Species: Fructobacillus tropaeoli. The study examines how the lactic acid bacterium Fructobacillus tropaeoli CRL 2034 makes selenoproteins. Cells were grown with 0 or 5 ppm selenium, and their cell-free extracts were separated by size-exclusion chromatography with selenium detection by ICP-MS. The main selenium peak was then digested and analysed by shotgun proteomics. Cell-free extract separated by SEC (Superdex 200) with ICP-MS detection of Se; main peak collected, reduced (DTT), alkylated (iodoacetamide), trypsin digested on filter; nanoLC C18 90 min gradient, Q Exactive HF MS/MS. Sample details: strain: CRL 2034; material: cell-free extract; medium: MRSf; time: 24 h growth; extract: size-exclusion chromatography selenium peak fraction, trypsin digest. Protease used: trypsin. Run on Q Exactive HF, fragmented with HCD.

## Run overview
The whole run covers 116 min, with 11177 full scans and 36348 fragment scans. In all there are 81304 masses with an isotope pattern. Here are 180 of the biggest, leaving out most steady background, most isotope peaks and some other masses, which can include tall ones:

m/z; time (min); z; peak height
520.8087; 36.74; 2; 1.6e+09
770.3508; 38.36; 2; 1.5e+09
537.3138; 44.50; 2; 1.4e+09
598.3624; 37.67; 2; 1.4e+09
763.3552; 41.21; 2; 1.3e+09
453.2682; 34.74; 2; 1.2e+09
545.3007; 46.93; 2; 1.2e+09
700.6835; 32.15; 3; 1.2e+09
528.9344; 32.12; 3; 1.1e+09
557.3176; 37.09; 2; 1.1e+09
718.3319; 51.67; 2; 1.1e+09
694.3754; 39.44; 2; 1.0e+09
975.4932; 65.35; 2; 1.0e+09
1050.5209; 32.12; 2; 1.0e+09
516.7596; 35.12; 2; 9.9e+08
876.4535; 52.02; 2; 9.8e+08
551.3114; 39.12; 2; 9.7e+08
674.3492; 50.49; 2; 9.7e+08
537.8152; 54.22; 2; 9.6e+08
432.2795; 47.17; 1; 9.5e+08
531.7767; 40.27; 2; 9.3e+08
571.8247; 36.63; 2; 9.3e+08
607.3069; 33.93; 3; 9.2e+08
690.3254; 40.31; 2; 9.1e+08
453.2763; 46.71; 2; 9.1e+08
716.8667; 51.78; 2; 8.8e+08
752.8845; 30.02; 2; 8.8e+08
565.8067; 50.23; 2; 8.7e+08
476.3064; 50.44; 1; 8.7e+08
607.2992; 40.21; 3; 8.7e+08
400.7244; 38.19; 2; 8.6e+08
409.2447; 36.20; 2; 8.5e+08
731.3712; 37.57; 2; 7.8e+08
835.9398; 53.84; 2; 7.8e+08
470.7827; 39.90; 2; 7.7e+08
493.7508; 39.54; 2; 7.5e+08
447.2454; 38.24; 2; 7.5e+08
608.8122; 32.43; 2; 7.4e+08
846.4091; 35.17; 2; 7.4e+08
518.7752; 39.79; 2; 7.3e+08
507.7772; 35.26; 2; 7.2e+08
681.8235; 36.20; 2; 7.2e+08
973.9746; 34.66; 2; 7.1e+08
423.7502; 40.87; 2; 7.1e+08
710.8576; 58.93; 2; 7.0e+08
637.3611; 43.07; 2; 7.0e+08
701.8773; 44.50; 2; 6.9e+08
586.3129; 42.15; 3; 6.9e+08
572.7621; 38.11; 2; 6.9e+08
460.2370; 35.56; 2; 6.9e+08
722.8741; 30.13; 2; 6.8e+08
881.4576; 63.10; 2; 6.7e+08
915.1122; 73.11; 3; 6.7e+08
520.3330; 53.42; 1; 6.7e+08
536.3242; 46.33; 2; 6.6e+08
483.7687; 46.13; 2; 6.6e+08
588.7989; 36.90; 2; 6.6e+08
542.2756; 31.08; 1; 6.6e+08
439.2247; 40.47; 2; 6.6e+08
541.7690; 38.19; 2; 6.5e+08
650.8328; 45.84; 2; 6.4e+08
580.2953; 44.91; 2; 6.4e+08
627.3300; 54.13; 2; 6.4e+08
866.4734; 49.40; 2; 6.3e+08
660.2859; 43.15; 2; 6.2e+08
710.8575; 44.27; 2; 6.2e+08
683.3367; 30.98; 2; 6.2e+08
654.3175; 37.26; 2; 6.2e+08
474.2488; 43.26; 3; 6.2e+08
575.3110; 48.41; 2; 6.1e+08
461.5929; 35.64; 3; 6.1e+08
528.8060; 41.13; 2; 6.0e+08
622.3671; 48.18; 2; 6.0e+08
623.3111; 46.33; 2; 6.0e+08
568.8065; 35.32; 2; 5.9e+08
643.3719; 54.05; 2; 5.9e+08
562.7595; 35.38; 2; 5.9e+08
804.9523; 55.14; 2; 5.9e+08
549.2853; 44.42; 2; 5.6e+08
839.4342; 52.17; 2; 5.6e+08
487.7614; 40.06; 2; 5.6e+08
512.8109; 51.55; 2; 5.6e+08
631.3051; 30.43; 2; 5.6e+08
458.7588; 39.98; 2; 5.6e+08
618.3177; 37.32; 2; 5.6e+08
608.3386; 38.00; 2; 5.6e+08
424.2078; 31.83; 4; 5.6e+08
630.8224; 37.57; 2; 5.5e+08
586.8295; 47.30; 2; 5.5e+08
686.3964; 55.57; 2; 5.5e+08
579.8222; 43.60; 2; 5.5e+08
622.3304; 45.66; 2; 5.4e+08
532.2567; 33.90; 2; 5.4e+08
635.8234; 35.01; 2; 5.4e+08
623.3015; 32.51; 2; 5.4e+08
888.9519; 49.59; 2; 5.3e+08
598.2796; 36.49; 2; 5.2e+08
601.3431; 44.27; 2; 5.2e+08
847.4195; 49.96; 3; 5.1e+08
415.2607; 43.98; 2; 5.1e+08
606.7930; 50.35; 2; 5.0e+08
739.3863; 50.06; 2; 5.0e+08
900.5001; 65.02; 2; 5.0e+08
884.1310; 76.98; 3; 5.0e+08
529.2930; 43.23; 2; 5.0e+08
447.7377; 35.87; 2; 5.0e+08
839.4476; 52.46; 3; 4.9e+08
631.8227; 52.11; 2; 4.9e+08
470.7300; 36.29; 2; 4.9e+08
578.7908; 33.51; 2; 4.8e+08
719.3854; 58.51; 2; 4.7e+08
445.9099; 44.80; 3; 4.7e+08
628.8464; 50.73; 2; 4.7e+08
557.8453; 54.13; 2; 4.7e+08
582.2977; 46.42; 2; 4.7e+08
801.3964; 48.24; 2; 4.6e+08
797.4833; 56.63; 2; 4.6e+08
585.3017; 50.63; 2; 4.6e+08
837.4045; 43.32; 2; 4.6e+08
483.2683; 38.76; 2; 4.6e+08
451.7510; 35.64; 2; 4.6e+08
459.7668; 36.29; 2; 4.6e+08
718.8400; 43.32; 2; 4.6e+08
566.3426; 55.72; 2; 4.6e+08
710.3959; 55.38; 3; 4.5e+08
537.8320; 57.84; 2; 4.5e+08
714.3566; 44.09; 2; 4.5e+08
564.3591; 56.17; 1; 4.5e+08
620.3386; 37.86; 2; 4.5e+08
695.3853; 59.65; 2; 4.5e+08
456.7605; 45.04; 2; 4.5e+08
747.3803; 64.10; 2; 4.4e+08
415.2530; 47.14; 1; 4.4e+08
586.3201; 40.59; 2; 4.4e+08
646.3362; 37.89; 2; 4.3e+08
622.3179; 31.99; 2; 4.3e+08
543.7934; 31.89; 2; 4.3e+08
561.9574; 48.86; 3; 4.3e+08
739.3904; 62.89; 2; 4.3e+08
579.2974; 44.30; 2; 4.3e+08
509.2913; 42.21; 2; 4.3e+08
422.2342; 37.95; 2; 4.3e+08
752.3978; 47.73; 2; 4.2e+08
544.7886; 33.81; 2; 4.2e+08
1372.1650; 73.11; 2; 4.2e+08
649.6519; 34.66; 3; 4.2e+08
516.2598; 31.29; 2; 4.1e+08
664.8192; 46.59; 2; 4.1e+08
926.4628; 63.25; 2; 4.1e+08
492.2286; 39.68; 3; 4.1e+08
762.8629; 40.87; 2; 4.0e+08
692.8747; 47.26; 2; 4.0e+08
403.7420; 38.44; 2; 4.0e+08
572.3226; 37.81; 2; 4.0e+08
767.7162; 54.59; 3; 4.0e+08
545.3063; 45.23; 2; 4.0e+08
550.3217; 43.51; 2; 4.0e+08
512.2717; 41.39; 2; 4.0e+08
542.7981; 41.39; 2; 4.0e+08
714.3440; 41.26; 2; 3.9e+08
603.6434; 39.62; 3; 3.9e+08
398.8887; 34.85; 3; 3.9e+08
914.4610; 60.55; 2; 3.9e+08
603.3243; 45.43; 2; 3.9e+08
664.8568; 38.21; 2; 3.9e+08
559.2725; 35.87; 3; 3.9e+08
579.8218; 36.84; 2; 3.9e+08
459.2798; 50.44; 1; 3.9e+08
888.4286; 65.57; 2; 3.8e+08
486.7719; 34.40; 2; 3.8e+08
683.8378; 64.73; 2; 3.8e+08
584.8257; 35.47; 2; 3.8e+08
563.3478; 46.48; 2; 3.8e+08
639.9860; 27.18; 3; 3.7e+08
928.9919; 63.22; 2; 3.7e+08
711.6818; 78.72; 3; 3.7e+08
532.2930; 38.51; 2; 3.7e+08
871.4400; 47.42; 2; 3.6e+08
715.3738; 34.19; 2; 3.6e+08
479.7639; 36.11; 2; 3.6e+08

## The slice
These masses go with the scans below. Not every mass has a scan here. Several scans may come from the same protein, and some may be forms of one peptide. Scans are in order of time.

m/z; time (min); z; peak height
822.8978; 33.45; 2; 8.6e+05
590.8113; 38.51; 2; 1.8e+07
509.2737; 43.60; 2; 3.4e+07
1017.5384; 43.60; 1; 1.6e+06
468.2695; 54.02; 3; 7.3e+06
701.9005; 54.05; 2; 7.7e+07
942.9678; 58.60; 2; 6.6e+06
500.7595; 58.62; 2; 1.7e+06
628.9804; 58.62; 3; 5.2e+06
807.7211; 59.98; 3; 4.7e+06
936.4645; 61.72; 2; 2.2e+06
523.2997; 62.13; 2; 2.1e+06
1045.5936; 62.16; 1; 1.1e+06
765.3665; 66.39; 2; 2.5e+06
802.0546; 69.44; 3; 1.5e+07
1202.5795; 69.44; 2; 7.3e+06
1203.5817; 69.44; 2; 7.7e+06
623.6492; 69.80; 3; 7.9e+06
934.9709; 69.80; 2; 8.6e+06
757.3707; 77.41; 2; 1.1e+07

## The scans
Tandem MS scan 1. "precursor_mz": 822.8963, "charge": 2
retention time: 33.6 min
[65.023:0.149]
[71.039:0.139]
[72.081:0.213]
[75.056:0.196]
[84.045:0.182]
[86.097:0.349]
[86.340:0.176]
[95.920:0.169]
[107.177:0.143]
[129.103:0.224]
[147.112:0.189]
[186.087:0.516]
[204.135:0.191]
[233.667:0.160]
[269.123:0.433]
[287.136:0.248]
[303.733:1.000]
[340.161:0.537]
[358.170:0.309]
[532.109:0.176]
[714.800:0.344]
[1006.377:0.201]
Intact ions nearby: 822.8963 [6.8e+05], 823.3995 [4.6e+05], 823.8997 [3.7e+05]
Matched peaks:
147.11 y1 +K
186.09 b2 +GQ
287.14 b3 +T
358.17 b4 +A
129.10 y1-H2O
269.12 b3-H2O
340.16 b4-H2O
84.05 imm(E-H2O)
86.10 imm(L/I)
First choice: GQTALAAM(+15.99)NGMGHIEK (more likely than not, 65%) or GQTALAAMNGM(+15.99)GHIEK (less likely, 25%)
The peaks do not settle the modification site.

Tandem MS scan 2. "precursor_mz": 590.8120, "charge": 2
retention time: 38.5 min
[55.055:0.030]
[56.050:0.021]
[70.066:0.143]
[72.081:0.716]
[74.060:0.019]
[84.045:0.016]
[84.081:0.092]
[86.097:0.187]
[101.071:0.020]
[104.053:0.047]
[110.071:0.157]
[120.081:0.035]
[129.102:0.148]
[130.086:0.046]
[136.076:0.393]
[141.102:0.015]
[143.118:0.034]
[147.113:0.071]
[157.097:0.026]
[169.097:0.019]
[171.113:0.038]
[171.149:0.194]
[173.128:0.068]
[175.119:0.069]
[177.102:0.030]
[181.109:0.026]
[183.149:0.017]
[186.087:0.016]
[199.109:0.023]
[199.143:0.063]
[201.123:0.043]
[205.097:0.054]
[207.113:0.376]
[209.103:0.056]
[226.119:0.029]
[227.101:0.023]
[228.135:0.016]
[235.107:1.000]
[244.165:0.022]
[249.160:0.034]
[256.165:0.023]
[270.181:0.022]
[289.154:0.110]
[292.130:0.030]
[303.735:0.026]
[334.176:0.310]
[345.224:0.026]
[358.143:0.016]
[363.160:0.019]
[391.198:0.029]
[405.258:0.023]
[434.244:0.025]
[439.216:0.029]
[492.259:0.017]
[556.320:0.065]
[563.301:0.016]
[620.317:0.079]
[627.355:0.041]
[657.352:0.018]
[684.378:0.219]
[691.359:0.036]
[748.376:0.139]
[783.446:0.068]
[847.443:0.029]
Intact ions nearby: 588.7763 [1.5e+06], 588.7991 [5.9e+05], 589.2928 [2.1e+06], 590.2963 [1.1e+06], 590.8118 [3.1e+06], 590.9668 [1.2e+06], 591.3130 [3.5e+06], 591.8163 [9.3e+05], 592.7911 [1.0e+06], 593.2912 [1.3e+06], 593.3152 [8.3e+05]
Matched peaks:
175.12 y1 +R
345.22 y3 +GL
492.26 y4 +M(+15.99)
563.30 y5 +A
620.32 y6 +G
691.36 y7 +A
748.38 y8 +G
847.44 y9 +V
235.11 b2 +YA
334.18 b3 +V
556.32 y6-CH4SO
627.36 y7-CH4SO
684.38 y8-CH4SO
783.45 y9-CH4SO
207.11 a2
129.10 int VG-CO
143.12 int AV-CO
157.10 int VG
171.11 int AV
171.15 int VV-CO
186.09 int GAG
199.14 int VV
228.14 int VGA
256.17 int VVG
270.18 int AVV
72.08 imm(V)
86.10 imm(L/I)
104.05 imm(M)
136.08 imm(Y)
First choice: YAVVGAGAM(+15.99)GLR (almost certain, 99%)

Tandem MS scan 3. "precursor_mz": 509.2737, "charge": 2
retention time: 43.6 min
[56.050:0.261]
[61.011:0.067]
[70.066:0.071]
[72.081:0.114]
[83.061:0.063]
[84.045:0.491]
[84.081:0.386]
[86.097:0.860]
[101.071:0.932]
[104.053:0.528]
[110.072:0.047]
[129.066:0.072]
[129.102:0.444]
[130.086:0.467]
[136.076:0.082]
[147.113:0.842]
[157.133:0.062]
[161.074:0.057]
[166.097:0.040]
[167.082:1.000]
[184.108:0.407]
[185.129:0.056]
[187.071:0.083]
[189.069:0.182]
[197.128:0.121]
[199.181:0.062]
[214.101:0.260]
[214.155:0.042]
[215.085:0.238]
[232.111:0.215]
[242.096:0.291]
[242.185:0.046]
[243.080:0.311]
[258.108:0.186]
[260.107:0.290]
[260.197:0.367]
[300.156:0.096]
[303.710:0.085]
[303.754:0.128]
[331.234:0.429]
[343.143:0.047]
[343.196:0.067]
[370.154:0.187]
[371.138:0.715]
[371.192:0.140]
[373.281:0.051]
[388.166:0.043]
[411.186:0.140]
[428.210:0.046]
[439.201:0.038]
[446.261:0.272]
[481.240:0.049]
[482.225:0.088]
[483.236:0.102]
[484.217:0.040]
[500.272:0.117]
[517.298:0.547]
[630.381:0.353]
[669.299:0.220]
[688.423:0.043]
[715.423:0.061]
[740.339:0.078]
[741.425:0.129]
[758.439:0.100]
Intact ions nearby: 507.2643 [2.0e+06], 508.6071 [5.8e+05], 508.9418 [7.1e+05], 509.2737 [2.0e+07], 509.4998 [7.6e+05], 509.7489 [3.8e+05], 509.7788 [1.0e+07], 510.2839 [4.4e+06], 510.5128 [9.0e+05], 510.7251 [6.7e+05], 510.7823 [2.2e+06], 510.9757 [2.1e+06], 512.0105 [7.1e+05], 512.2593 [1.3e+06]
Matched peaks:
147.11 y1 +K
260.20 y2 +L
331.23 y3 +A
446.26 y4 +D
517.30 y5 +A
630.38 y6 +L
758.44 y7 +Q
260.11 b2 +QM
388.17 b3 +Q
129.10 y1-H2O
130.09 y1-NH3
242.19 y2-H2O
242.10 b2-H2O
243.08 b2-NH3
370.15 b3-H2O
371.14 b3-NH3
483.24 b4-H2O
484.22 b4-NH3
669.30 b6-H2O
740.34 b7-H2O
101.07 a1
232.11 a2
500.27 prec-H2O++
157.13 int LA-CO
185.13 int LA
187.07 int AD
258.11 int ADA
300.16 int LAD
371.19 int LADA
84.05 imm(Q-NH3)
84.08 imm(K-NH3)
86.10 imm(L/I)
104.05 imm(M)
First choice: QMQLADALK (almost certain, 99%)

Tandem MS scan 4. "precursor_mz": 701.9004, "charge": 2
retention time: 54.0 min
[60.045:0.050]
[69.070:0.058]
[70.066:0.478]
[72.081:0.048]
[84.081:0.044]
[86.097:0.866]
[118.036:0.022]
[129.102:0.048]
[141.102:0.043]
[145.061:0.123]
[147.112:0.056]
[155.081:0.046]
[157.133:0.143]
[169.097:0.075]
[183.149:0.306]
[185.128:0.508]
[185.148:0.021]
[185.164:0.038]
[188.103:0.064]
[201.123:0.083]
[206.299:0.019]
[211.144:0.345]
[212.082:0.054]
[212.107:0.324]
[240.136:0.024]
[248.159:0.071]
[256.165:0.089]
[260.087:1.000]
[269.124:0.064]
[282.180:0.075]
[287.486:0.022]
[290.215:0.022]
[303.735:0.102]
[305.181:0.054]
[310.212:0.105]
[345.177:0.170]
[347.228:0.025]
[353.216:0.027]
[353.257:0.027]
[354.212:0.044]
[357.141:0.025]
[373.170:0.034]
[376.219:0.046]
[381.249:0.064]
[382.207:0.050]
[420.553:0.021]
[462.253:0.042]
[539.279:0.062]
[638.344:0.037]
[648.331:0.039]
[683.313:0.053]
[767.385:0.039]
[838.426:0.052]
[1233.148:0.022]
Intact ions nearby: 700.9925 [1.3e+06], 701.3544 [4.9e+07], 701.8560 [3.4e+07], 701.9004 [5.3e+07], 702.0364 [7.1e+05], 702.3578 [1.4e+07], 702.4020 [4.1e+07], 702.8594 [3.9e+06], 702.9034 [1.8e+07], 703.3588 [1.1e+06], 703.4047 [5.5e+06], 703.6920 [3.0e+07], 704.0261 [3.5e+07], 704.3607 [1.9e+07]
Matched peaks:
147.11 y1 +K
248.16 y2 +T
305.18 y3 +G
376.22 y4 +A
539.28 y5 +Y
638.34 y6 +V
767.39 y7 +E
838.43 y8 +A
185.13 b2 +IA
256.17 b3 +A
353.22 b4 +P
129.10 y1-H2O
157.13 a2
141.10 int AP-CO
169.10 int AP
183.15 int PL-CO
211.14 int PL
282.18 int APL
310.21 int PLV
381.25 int APLV
70.07 imm(P)
72.08 imm(V)
84.08 imm(K-NH3)
86.10 imm(L/I)
First choice: IAAPLVAEVYAGTK (almost certain, 99%)
Likely also present: SGDIPGNLWDVTK [z=2] - b2 145.06, b3 260.09, y3 347.23, b4 373.17, y4 462.25, y5 648.33

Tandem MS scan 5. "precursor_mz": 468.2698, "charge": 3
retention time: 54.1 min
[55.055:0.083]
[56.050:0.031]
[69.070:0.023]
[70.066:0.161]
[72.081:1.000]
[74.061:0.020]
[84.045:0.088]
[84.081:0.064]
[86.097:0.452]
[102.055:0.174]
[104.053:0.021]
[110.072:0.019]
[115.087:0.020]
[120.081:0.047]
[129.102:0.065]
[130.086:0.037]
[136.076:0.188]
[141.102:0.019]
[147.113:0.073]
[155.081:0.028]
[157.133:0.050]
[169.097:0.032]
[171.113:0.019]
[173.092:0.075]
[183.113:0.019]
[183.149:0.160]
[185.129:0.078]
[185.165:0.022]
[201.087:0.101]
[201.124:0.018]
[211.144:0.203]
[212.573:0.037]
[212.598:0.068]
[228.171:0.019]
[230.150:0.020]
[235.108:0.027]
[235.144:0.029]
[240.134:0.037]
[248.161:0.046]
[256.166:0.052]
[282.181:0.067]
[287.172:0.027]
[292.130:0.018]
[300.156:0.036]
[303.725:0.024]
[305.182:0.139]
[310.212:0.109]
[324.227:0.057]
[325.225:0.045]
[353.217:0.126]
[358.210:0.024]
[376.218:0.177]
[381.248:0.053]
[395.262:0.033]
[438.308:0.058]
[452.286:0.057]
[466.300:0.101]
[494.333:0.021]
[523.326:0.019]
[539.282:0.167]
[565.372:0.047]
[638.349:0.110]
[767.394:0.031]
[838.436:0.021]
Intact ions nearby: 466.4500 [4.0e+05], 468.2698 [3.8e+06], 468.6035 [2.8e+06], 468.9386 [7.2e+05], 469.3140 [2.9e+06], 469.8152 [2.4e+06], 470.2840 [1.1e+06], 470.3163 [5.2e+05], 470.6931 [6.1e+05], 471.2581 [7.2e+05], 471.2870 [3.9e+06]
Same neutral mass as scan 4, in a different charge state and at about the same time. Shared peaks include scan 4's y1, y2, y3, y4, y5, y6, y7 and y8.
Matched peaks:
147.11 y1 +K
74.06 y1++
248.16 y2 +T
305.18 y3 +G
376.22 y4 +A
539.28 y5 +Y
638.35 y6 +V
767.39 y7 +E
838.44 y8 +A
185.13 b2 +IA
256.17 b3 +A
353.22 b4 +P
466.30 b5 +L
565.37 b6 +V
129.10 y1-H2O
130.09 y1-NH3
230.15 y2-H2O
287.17 y3-H2O
358.21 y4-H2O
157.13 a2
228.17 a3
325.23 a4
438.31 a5
141.10 int AP-CO
169.10 int AP
171.11 int VA
173.09 int AE-CO
183.15 int PL-CO
201.09 int AE
211.14 int PL
235.11 int YA
240.13 int AAP
282.18 int APL
292.13 int YAG
300.16 int VAE
310.21 int PLV
381.25 int APLV
70.07 imm(P)
72.08 imm(V)
84.05 imm(E-H2O)
84.08 imm(K-NH3)
86.10 imm(L/I)
102.06 imm(E)
136.08 imm(Y)
First choice: IAAPLVAEVYAGTK (almost certain, 99%)

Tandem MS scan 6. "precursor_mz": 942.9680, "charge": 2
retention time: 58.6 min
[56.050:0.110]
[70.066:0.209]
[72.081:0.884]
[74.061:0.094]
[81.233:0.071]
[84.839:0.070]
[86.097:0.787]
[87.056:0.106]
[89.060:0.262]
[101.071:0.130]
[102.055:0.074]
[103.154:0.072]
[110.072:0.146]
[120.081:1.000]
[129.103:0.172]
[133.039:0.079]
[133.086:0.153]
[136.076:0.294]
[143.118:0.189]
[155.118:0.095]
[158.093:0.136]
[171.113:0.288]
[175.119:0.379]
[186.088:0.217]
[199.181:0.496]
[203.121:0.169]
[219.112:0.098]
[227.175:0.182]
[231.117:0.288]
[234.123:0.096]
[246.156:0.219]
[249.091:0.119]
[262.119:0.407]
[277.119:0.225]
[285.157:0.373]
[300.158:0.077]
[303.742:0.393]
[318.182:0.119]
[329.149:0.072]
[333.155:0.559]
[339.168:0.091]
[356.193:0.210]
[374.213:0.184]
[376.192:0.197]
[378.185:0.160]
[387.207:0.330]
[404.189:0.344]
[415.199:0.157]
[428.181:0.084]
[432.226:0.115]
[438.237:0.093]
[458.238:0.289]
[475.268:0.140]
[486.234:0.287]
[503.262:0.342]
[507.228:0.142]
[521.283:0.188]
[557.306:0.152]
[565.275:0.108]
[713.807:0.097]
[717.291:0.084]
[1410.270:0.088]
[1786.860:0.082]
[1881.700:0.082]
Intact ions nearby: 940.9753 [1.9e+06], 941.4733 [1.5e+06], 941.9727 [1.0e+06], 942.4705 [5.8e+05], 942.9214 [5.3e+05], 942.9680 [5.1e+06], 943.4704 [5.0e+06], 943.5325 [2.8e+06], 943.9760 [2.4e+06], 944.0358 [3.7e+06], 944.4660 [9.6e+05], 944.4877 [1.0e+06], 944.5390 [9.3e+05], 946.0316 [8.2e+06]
Matched peaks:
175.12 y1 +R
246.16 y2 +A
374.21 y3 +Q
521.28 y4 +F
171.11 b2 +VA
318.18 b3 +F
432.23 b4 +N
503.26 b5 +A
158.09 y1-NH3
415.20 b4-NH3
486.23 b5-NH3
143.12 a2
475.27 a5
285.16 int NAV
300.16 int AVE
333.16 int AFN
72.08 imm(V)
74.06 imm(T)
86.10 imm(L/I)
87.06 imm(N)
101.07 imm(Q)
102.06 imm(E)
120.08 imm(F)
First choice: VAFNAVENSIATM(+15.99)FQAR (almost certain, 99%)

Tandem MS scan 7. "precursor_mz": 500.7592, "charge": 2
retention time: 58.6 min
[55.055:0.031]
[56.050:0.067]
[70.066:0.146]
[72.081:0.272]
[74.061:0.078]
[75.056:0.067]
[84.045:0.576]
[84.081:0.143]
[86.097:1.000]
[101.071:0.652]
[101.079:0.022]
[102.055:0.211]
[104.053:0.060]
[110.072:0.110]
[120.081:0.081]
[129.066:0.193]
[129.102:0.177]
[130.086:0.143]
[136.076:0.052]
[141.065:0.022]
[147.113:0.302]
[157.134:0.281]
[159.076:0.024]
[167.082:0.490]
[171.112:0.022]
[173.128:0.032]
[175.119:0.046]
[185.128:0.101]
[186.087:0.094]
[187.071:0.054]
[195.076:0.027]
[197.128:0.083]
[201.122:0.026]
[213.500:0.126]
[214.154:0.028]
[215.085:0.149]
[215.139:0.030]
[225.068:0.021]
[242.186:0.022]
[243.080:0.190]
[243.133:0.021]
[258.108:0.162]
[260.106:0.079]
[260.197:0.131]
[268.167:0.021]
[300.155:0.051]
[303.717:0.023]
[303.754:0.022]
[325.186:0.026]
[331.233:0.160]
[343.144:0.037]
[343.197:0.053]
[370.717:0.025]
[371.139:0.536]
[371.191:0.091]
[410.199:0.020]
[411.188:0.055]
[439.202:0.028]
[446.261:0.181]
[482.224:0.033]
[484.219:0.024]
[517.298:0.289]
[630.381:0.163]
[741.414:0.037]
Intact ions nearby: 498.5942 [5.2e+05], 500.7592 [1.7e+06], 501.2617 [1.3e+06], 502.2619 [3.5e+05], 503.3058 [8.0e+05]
Against scan 3, the neutral mass is about 17.03 Da lighter. Shared peaks include scan 3's y1, y2, y3, y4, y5 and y6. Moved by the same mass: that scan's b2 to 243.08, b3 to 371.14.
Matched peaks:
147.11 y1 +K
260.20 y2 +L
331.23 y3 +A
446.26 y4 +D
517.30 y5 +A
630.38 y6 +L
243.08 b2 +(-17.03)-QM
371.14 b3 +Q
484.22 b4 +L
129.10 y1-H2O
130.09 y1-NH3
242.19 y2-H2O
741.41 y7-NH3
370.72 y7-H2O++
225.07 b2-H2O
84.05 a1
215.09 a2
343.14 a3
157.13 int LA-CO
159.08 int AD-CO
185.13 int LA
187.07 int AD
258.11 int ADA
260.11 int MQ
300.16 int LAD
371.19 int LADA
84.08 imm(K-NH3)
86.10 imm(L/I)
101.07 imm(Q)
104.05 imm(M)
First choice: (-17.03)-QMQLADALK (almost certain, 99%)

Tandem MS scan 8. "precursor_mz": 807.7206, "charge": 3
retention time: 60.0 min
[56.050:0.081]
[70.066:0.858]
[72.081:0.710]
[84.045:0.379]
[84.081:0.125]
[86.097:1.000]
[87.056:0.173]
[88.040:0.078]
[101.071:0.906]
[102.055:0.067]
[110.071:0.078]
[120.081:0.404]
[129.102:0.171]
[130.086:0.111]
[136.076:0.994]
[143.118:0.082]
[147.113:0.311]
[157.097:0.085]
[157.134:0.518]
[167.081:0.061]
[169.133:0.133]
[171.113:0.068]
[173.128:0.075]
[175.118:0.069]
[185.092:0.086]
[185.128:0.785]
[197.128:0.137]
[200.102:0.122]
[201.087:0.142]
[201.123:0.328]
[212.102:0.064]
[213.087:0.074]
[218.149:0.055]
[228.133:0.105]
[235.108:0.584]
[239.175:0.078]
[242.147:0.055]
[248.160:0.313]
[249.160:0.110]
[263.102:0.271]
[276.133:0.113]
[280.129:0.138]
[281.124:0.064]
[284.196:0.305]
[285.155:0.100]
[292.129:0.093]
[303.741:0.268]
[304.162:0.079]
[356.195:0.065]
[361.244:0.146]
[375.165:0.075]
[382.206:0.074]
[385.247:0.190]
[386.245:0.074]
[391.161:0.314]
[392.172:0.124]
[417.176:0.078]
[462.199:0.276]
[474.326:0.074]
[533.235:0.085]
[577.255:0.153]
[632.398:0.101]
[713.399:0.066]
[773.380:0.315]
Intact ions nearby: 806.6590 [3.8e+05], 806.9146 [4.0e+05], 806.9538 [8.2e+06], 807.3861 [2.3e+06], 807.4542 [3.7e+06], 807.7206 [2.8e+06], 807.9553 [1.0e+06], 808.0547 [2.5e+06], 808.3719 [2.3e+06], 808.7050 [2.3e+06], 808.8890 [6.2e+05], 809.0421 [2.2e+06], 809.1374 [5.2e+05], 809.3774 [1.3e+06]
Matched peaks:
147.11 y1 +K
248.16 y2 +T
361.24 y3 +L
474.33 y4 +L
632.40 y6 +GT
263.10 b2 +DF
391.16 b3 +Q
462.20 b4 +A
533.24 b5 +A
129.10 y1-H2O
130.09 y1-NH3
88.04 a1
235.11 a2
143.12 int GL-CO
157.10 int PS-CO
167.08 int PS-H2O
171.11 int GL
185.09 int PS
200.10 int QA
212.10 int NP
228.13 int LN
242.15 int AGL
276.13 int FQ
285.16 int GLN
356.20 int AGLN
382.21 int GLNP
385.25 int GTLL
70.07 imm(P)
84.05 imm(E-H2O)
84.08 imm(K-NH3)
86.10 imm(L/I)
87.06 imm(N)
101.07 imm(Q)
102.06 imm(E)
120.08 imm(F)
136.08 imm(Y)
First choice: DFQAAGLNPSYSENFM(+15.99)GTLLTK picked at isotope +1 (highly likely, 90%)

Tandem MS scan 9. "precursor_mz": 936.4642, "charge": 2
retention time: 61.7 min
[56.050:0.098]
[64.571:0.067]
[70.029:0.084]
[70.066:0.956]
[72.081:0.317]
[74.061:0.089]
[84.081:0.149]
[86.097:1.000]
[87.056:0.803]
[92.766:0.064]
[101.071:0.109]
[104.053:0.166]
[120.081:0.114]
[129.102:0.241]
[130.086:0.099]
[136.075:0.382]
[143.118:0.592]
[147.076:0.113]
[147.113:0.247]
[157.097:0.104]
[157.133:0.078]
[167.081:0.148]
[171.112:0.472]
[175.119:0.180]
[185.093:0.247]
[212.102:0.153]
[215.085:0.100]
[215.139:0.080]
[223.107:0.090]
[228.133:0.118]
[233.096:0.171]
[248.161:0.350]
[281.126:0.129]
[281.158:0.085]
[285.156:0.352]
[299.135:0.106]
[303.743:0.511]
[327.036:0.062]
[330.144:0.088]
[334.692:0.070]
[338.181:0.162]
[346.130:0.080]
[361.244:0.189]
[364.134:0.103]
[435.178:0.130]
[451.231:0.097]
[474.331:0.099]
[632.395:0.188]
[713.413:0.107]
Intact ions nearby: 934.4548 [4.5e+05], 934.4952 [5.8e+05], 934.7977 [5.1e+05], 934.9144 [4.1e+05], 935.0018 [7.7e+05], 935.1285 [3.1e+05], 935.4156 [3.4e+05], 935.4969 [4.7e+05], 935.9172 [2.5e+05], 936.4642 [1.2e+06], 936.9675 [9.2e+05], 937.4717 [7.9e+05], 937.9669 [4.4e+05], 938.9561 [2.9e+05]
Matched peaks:
147.11 y1 +K
248.16 y2 +T
361.24 y3 +L
474.33 y4 +L
632.40 y6 +GT
171.11 b2 +GL
285.16 b3 +N
129.10 y1-H2O
130.09 y1-NH3
451.23 b5-H2O
143.12 a2
157.10 int PS-CO
167.08 int PS-H2O
185.09 int PS
212.10 int NP
215.14 int TL
228.13 int LN
281.13 int NPS-H2O
299.14 int NPS
70.07 imm(P)
74.06 imm(T)
84.08 imm(K-NH3)
86.10 imm(L/I)
87.06 imm(N)
104.05 imm(M)
120.08 imm(F)
136.08 imm(Y)
First choice: GLNPSYSENFMGTLLTK (highly likely, 90%)

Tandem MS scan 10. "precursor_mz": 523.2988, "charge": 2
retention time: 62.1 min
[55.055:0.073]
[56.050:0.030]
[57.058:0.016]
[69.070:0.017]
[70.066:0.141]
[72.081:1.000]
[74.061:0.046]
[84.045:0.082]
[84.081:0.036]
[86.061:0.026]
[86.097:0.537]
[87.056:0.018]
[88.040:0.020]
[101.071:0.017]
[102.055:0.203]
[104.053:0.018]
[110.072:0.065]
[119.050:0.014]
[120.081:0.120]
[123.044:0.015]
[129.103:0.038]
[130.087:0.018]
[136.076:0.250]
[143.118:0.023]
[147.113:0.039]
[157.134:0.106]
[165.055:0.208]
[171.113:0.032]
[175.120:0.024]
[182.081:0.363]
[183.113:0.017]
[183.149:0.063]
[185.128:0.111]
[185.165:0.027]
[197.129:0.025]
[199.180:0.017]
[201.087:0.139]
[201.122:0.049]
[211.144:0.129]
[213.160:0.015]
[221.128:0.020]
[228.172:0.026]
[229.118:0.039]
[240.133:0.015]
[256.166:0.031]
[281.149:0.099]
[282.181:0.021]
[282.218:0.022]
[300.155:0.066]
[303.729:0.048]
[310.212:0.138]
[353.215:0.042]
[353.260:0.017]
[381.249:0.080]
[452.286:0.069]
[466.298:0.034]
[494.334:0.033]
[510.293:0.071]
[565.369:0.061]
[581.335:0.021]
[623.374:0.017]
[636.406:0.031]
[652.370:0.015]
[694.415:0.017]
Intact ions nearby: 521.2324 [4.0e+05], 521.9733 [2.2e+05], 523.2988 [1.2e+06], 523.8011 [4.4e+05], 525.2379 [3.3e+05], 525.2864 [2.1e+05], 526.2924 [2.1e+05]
Against scan 4, this peptide measures about 357.20 Da lighter. Recurring here: scan 4's b2, b3 and b4. Moved by the same mass: scan 4's y5 to 182.08 (y1 here), y6 to 281.15 (y2 here).
Matched peaks:
182.08 y1 +Y
281.15 y2 +V
185.13 b2 +IA
256.17 b3 +A
353.22 b4 +P
466.30 b5 +L
565.37 b6 +V
636.41 b7 +A
157.13 a2
228.17 a3
143.12 int VA-CO
171.11 int VA
183.15 int PL-CO
185.17 int LV-CO
201.09 int AE
201.12 int EV-CO
211.14 int PL
213.16 int LV
229.12 int EV
240.13 int AAP
282.18 int APL
300.16 int VAE
310.21 int PLV
381.25 int APLV
510.29 int PLVAE
70.07 imm(P)
72.08 imm(V)
84.05 imm(E-H2O)
86.10 imm(L/I)
102.06 imm(E)
136.08 imm(Y)
First choice: IAAPLVAEVY (almost certain, 99%)

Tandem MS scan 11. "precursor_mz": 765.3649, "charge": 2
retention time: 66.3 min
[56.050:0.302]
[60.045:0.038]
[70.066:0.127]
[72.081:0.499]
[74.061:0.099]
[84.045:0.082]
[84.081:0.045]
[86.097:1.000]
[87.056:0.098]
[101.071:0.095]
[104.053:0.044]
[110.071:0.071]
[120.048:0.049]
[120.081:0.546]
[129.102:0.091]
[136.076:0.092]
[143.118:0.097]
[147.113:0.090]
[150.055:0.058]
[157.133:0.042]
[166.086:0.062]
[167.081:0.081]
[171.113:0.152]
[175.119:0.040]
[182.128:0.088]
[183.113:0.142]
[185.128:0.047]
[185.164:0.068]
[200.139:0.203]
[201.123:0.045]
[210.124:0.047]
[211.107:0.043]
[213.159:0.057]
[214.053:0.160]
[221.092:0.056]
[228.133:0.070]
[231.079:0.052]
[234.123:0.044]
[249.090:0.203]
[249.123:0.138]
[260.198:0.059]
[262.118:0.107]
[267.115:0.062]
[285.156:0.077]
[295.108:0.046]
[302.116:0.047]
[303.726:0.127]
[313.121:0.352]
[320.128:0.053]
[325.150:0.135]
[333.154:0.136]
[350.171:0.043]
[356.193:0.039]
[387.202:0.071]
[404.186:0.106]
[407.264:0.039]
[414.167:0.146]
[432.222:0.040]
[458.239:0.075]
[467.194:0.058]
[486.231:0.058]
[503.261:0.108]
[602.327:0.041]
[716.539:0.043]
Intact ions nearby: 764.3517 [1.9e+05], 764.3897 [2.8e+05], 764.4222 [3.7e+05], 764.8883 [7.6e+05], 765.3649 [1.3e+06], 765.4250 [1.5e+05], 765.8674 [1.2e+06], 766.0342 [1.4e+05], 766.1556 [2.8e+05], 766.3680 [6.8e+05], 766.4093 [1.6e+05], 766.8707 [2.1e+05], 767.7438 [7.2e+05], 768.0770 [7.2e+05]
Compared with scan 6, the neutral mass is about 355.21 Da lighter. Shared peaks include that scan's b2, b4 and b5.
Matched peaks:
166.09 y1 +F
313.12 y2 +M(+15.99)
414.17 y3 +T
171.11 b2 +VA
432.22 b4 +FN
503.26 b5 +A
602.33 b6 +V
249.12 y2-CH4SO
295.11 y2-H2O
350.17 y3-CH4SO
467.19 y4-H2O
486.23 b5-NH3
143.12 a2
157.13 int IA-CO
183.11 int SI-H2O
185.13 int IA
201.12 int SI
231.08 int TM(+15.99)-H2O
234.12 int FN-CO
249.09 int TM(+15.99)
262.12 int FN
285.16 int NAV
302.12 int ATM(+15.99)-H2O
320.13 int ATM(+15.99)
333.15 int AFN
60.05 imm(S)
72.08 imm(V)
74.06 imm(T)
84.05 imm(E-H2O)
86.10 imm(L/I)
87.06 imm(N)
104.05 imm(M)
120.08 imm(F)
First choice: VAFNAVENSIATM(+15.99)F (highly likely, 90%)

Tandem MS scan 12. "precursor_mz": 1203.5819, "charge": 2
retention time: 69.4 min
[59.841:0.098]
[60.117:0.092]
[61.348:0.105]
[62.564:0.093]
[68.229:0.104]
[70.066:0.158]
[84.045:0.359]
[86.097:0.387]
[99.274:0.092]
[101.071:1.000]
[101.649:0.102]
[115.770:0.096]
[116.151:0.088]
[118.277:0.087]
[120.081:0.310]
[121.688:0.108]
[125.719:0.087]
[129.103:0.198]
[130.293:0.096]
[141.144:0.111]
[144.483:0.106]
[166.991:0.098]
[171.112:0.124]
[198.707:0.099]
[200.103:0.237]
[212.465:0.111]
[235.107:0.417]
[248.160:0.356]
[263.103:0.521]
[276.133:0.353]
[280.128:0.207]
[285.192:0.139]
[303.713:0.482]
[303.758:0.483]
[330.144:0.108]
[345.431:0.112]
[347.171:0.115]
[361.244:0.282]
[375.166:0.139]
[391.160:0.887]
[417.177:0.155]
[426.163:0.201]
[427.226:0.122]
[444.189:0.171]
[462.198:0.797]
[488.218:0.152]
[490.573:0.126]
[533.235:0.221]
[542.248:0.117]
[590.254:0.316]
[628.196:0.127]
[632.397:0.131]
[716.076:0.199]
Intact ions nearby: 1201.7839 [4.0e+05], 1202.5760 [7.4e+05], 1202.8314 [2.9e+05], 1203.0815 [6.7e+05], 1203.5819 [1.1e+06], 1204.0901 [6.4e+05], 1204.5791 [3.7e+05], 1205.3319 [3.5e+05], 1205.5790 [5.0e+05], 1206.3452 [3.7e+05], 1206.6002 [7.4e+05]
Matched peaks:
248.16 y2 +TK
361.24 y3 +L
632.40 y6 +GTL
263.10 b2 +DF
391.16 b3 +Q
462.20 b4 +A
533.24 b5 +A
590.25 b6 +G
129.10 y1-H2O
444.19 b4-H2O
235.11 a2
171.11 int GL
200.10 int QA
276.13 int FQ
347.17 int FQA
70.07 imm(P)
84.05 imm(E-H2O)
86.10 imm(L/I)
101.07 imm(Q)
120.08 imm(F)
First choice: DFQAAGLNPSYSENFMGTLLTK picked at isotope +2 (highly likely, 90%)

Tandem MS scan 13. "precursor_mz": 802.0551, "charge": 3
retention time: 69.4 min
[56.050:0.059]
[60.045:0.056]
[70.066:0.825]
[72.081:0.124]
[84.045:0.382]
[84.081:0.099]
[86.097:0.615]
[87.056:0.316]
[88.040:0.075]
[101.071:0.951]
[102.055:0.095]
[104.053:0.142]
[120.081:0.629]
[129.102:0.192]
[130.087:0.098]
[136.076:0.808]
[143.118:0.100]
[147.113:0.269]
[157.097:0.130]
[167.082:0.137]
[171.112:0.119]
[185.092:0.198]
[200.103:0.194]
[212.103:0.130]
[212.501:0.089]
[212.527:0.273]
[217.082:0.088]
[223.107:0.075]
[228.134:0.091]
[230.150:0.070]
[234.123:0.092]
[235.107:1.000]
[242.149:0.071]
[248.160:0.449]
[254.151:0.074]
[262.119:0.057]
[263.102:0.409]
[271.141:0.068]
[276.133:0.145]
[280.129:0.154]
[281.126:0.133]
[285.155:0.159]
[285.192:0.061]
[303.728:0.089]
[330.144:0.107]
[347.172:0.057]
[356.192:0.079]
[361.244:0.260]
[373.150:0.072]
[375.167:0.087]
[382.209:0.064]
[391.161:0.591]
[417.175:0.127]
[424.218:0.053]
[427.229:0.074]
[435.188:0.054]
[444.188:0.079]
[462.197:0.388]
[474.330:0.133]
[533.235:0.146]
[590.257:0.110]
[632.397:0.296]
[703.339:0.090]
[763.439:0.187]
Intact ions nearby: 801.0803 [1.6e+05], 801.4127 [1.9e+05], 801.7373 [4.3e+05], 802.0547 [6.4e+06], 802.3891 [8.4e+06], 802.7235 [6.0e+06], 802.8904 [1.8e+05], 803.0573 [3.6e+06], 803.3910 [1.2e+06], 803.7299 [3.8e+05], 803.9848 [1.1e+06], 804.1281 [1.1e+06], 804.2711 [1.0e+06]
Against scan 9, the neutral mass is about 532.23 Da heavier. The peaks in common include that scan's y1, y2, y3, y4 and y6. Shifted by that mass: that scan's b2 to 703.34 (b7 here).
Matched peaks:
147.11 y1 +K
248.16 y2 +T
361.24 y3 +L
474.33 y4 +L
632.40 y6 +GT
763.44 y7 +M
263.10 b2 +DF
391.16 b3 +Q
462.20 b4 +A
533.24 b5 +A
590.26 b6 +G
703.34 b7 +L
129.10 y1-H2O
130.09 y1-NH3
230.15 y2-H2O
373.15 b3-H2O
444.19 b4-H2O
88.04 a1
235.11 a2
143.12 int GL-CO
157.10 int PS-CO
167.08 int PS-H2O
171.11 int GL
185.09 int PS
200.10 int QA
212.10 int NP
217.08 int SE
228.13 int LN
234.12 int NF-CO
242.15 int AGL
262.12 int NF
271.14 int QAA
276.13 int FQ
285.16 int GLN
347.17 int FQA
356.19 int AGLN
382.21 int GLNP
435.19 int PSYS
60.05 imm(S)
70.07 imm(P)
84.05 imm(E-H2O)
84.08 imm(K-NH3)
86.10 imm(L/I)
87.06 imm(N)
101.07 imm(Q)
102.06 imm(E)
104.05 imm(M)
120.08 imm(F)
136.08 imm(Y)
First choice: DFQAAGLNPSYSENFMGTLLTK (almost certain, 99%)

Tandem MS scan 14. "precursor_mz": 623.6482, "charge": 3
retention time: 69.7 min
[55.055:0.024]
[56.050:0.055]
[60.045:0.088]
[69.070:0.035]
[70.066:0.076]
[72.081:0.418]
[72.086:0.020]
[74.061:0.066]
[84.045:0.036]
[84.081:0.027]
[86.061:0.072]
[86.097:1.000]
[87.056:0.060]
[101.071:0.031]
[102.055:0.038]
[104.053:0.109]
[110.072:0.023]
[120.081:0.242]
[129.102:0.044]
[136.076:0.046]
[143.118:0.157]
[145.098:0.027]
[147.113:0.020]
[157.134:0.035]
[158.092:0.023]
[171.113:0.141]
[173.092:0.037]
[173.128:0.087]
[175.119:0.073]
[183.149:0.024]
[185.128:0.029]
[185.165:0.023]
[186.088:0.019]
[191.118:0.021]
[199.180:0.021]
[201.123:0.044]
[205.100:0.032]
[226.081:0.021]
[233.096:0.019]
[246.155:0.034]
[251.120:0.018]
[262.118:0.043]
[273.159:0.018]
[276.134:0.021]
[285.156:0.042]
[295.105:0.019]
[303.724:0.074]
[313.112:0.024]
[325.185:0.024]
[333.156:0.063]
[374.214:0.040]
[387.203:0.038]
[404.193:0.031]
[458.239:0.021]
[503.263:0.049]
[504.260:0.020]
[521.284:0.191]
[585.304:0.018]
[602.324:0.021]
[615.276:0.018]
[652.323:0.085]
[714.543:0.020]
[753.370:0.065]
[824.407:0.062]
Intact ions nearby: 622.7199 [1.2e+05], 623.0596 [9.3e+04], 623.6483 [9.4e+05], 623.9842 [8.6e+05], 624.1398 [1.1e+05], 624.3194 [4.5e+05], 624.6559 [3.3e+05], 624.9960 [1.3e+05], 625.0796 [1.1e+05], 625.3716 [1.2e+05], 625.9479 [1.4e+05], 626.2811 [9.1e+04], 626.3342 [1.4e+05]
Relative to scan 6, this peptide measures about 16.00 Da lighter. Recurring here: that scan's b2, b5, y1, y2, y3 and y4.
Matched peaks:
175.12 y1 +R
246.16 y2 +A
374.21 y3 +Q
521.28 y4 +F
652.32 y5 +M
753.37 y6 +T
824.41 y7 +A
171.11 b2 +VA
503.26 b5 +FNA
602.32 b6 +V
158.09 y1-NH3
504.26 y4-NH3
404.19 y7-NH3++
585.30 b6-NH3
143.12 a2
145.10 int AT-CO
157.13 int IA-CO
173.09 int AT
173.13 int SI-CO
185.13 int IA
186.09 int NA
201.12 int SI
205.10 int TM-CO
233.10 int TM
262.12 int FN
276.13 int FQ
285.16 int NAV
333.16 int AFN
60.05 imm(S)
72.08 imm(V)
74.06 imm(T)
84.05 imm(E-H2O)
86.10 imm(L/I)
87.06 imm(N)
101.07 imm(Q)
102.06 imm(E)
104.05 imm(M)
120.08 imm(F)
First choice: VAFNAVENSIATMFQAR (almost certain, 99%)

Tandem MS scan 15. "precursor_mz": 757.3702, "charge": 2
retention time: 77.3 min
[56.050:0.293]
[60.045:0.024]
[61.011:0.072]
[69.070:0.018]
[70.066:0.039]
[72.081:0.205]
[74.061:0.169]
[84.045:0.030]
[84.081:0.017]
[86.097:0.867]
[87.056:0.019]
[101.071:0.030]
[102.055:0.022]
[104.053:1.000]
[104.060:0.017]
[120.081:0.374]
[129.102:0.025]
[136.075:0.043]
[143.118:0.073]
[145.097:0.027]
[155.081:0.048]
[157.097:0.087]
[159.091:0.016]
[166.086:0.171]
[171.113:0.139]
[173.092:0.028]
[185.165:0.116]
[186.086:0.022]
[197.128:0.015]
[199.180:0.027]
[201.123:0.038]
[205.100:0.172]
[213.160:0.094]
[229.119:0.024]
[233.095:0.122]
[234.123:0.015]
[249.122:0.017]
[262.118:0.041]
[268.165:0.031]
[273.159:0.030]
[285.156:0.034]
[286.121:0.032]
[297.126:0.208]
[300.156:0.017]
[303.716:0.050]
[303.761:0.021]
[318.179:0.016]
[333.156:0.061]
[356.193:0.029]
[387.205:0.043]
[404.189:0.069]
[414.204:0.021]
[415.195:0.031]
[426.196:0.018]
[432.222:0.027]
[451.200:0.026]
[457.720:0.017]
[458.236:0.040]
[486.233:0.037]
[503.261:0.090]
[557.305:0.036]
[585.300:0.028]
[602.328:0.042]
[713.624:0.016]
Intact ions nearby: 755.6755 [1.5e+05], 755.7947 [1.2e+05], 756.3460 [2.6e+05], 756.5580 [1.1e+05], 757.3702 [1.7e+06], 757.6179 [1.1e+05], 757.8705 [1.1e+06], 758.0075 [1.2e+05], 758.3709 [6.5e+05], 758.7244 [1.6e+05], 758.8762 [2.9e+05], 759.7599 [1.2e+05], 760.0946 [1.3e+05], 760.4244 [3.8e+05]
Relative to scan 11, the neutral mass is about 15.99 Da lighter. Recurring here: scan 11's b2, b4, b5, b6 and y1. Moved by the same mass: scan 11's y2 to 297.13.
Matched peaks:
166.09 y1 +F
297.13 y2 +M
171.11 b2 +VA
318.18 b3 +F
432.22 b4 +N
503.26 b5 +A
602.33 b6 +V
451.20 y4-H2O
415.20 b4-NH3
486.23 b5-NH3
585.30 b6-NH3
143.12 a2
145.10 int AT-CO
155.08 int AT-H2O
173.09 int AT
186.09 int NA
201.12 int SI
205.10 int TM-CO
229.12 int VE
233.10 int TM
234.12 int FN-CO
262.12 int FN
285.16 int NAV
300.16 int AVE
333.16 int AFN
404.19 int AFNA
60.05 imm(S)
72.08 imm(V)
74.06 imm(T)
84.05 imm(E-H2O)
86.10 imm(L/I)
87.06 imm(N)
102.06 imm(E)
104.05 imm(M)
120.08 imm(F)
First choice: VAFNAVENSIATMF (almost certain, 99%)

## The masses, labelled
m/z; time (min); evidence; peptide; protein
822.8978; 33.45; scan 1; GQTALAAM(+15.99)NGMGHIEK (site uncertain); 2-dehydropantoate 2-reductase (A0A3F3H0X3)
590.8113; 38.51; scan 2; YAVVGAGAM(+15.99)GLR; 2-dehydropantoate 2-reductase (A0A3F3H0X3)
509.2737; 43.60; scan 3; QMQLADALK; 2-dehydropantoate 2-reductase (A0A3F3H0X3)
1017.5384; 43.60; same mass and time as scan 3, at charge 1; QMQLADALK; 2-dehydropantoate 2-reductase (A0A3F3H0X3)
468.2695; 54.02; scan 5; IAAPLVAEVYAGTK; 2-dehydropantoate 2-reductase (A0A3F3H0X3)
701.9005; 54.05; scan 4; IAAPLVAEVYAGTK; 2-dehydropantoate 2-reductase (A0A3F3H0X3)
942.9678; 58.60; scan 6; VAFNAVENSIATM(+15.99)FQAR; 2-dehydropantoate 2-reductase (A0A3F3H0X3)
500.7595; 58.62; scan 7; (-17.03)-QMQLADALK; 2-dehydropantoate 2-reductase (A0A3F3H0X3)
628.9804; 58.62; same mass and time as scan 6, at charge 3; VAFNAVENSIATM(+15.99)FQAR; 2-dehydropantoate 2-reductase (A0A3F3H0X3)
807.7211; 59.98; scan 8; DFQAAGLNPSYSENFM(+15.99)GTLLTK picked at isotope +1; 2-dehydropantoate 2-reductase (A0A3F3H0X3)
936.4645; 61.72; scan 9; GLNPSYSENFMGTLLTK; 2-dehydropantoate 2-reductase (A0A3F3H0X3)
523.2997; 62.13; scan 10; IAAPLVAEVY; 2-dehydropantoate 2-reductase (A0A3F3H0X3)
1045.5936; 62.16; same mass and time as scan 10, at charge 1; IAAPLVAEVY; 2-dehydropantoate 2-reductase (A0A3F3H0X3)
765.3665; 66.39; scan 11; VAFNAVENSIATM(+15.99)F; 2-dehydropantoate 2-reductase (A0A3F3H0X3)
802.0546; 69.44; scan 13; DFQAAGLNPSYSENFMGTLLTK; 2-dehydropantoate 2-reductase (A0A3F3H0X3)
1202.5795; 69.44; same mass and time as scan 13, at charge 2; DFQAAGLNPSYSENFMGTLLTK; 2-dehydropantoate 2-reductase (A0A3F3H0X3)
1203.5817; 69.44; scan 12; DFQAAGLNPSYSENFMGTLLTK picked at isotope +2; 2-dehydropantoate 2-reductase (A0A3F3H0X3)
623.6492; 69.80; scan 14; VAFNAVENSIATMFQAR; 2-dehydropantoate 2-reductase (A0A3F3H0X3)
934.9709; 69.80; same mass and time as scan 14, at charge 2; VAFNAVENSIATMFQAR; 2-dehydropantoate 2-reductase (A0A3F3H0X3)
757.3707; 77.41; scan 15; VAFNAVENSIATMF; 2-dehydropantoate 2-reductase (A0A3F3H0X3)

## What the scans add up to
- Scans 1, 2, 3, 4, 5, 6, 7, 8, 9, 10, 11, 12, 13, 14 and 15: 9 peptides of 2-dehydropantoate 2-reductase (FTRO_0070590, A0A3F3H0X3). These scans cover residues 3-14, 82-90, 99-114, 168-206 and 220-233 of its 326 residues.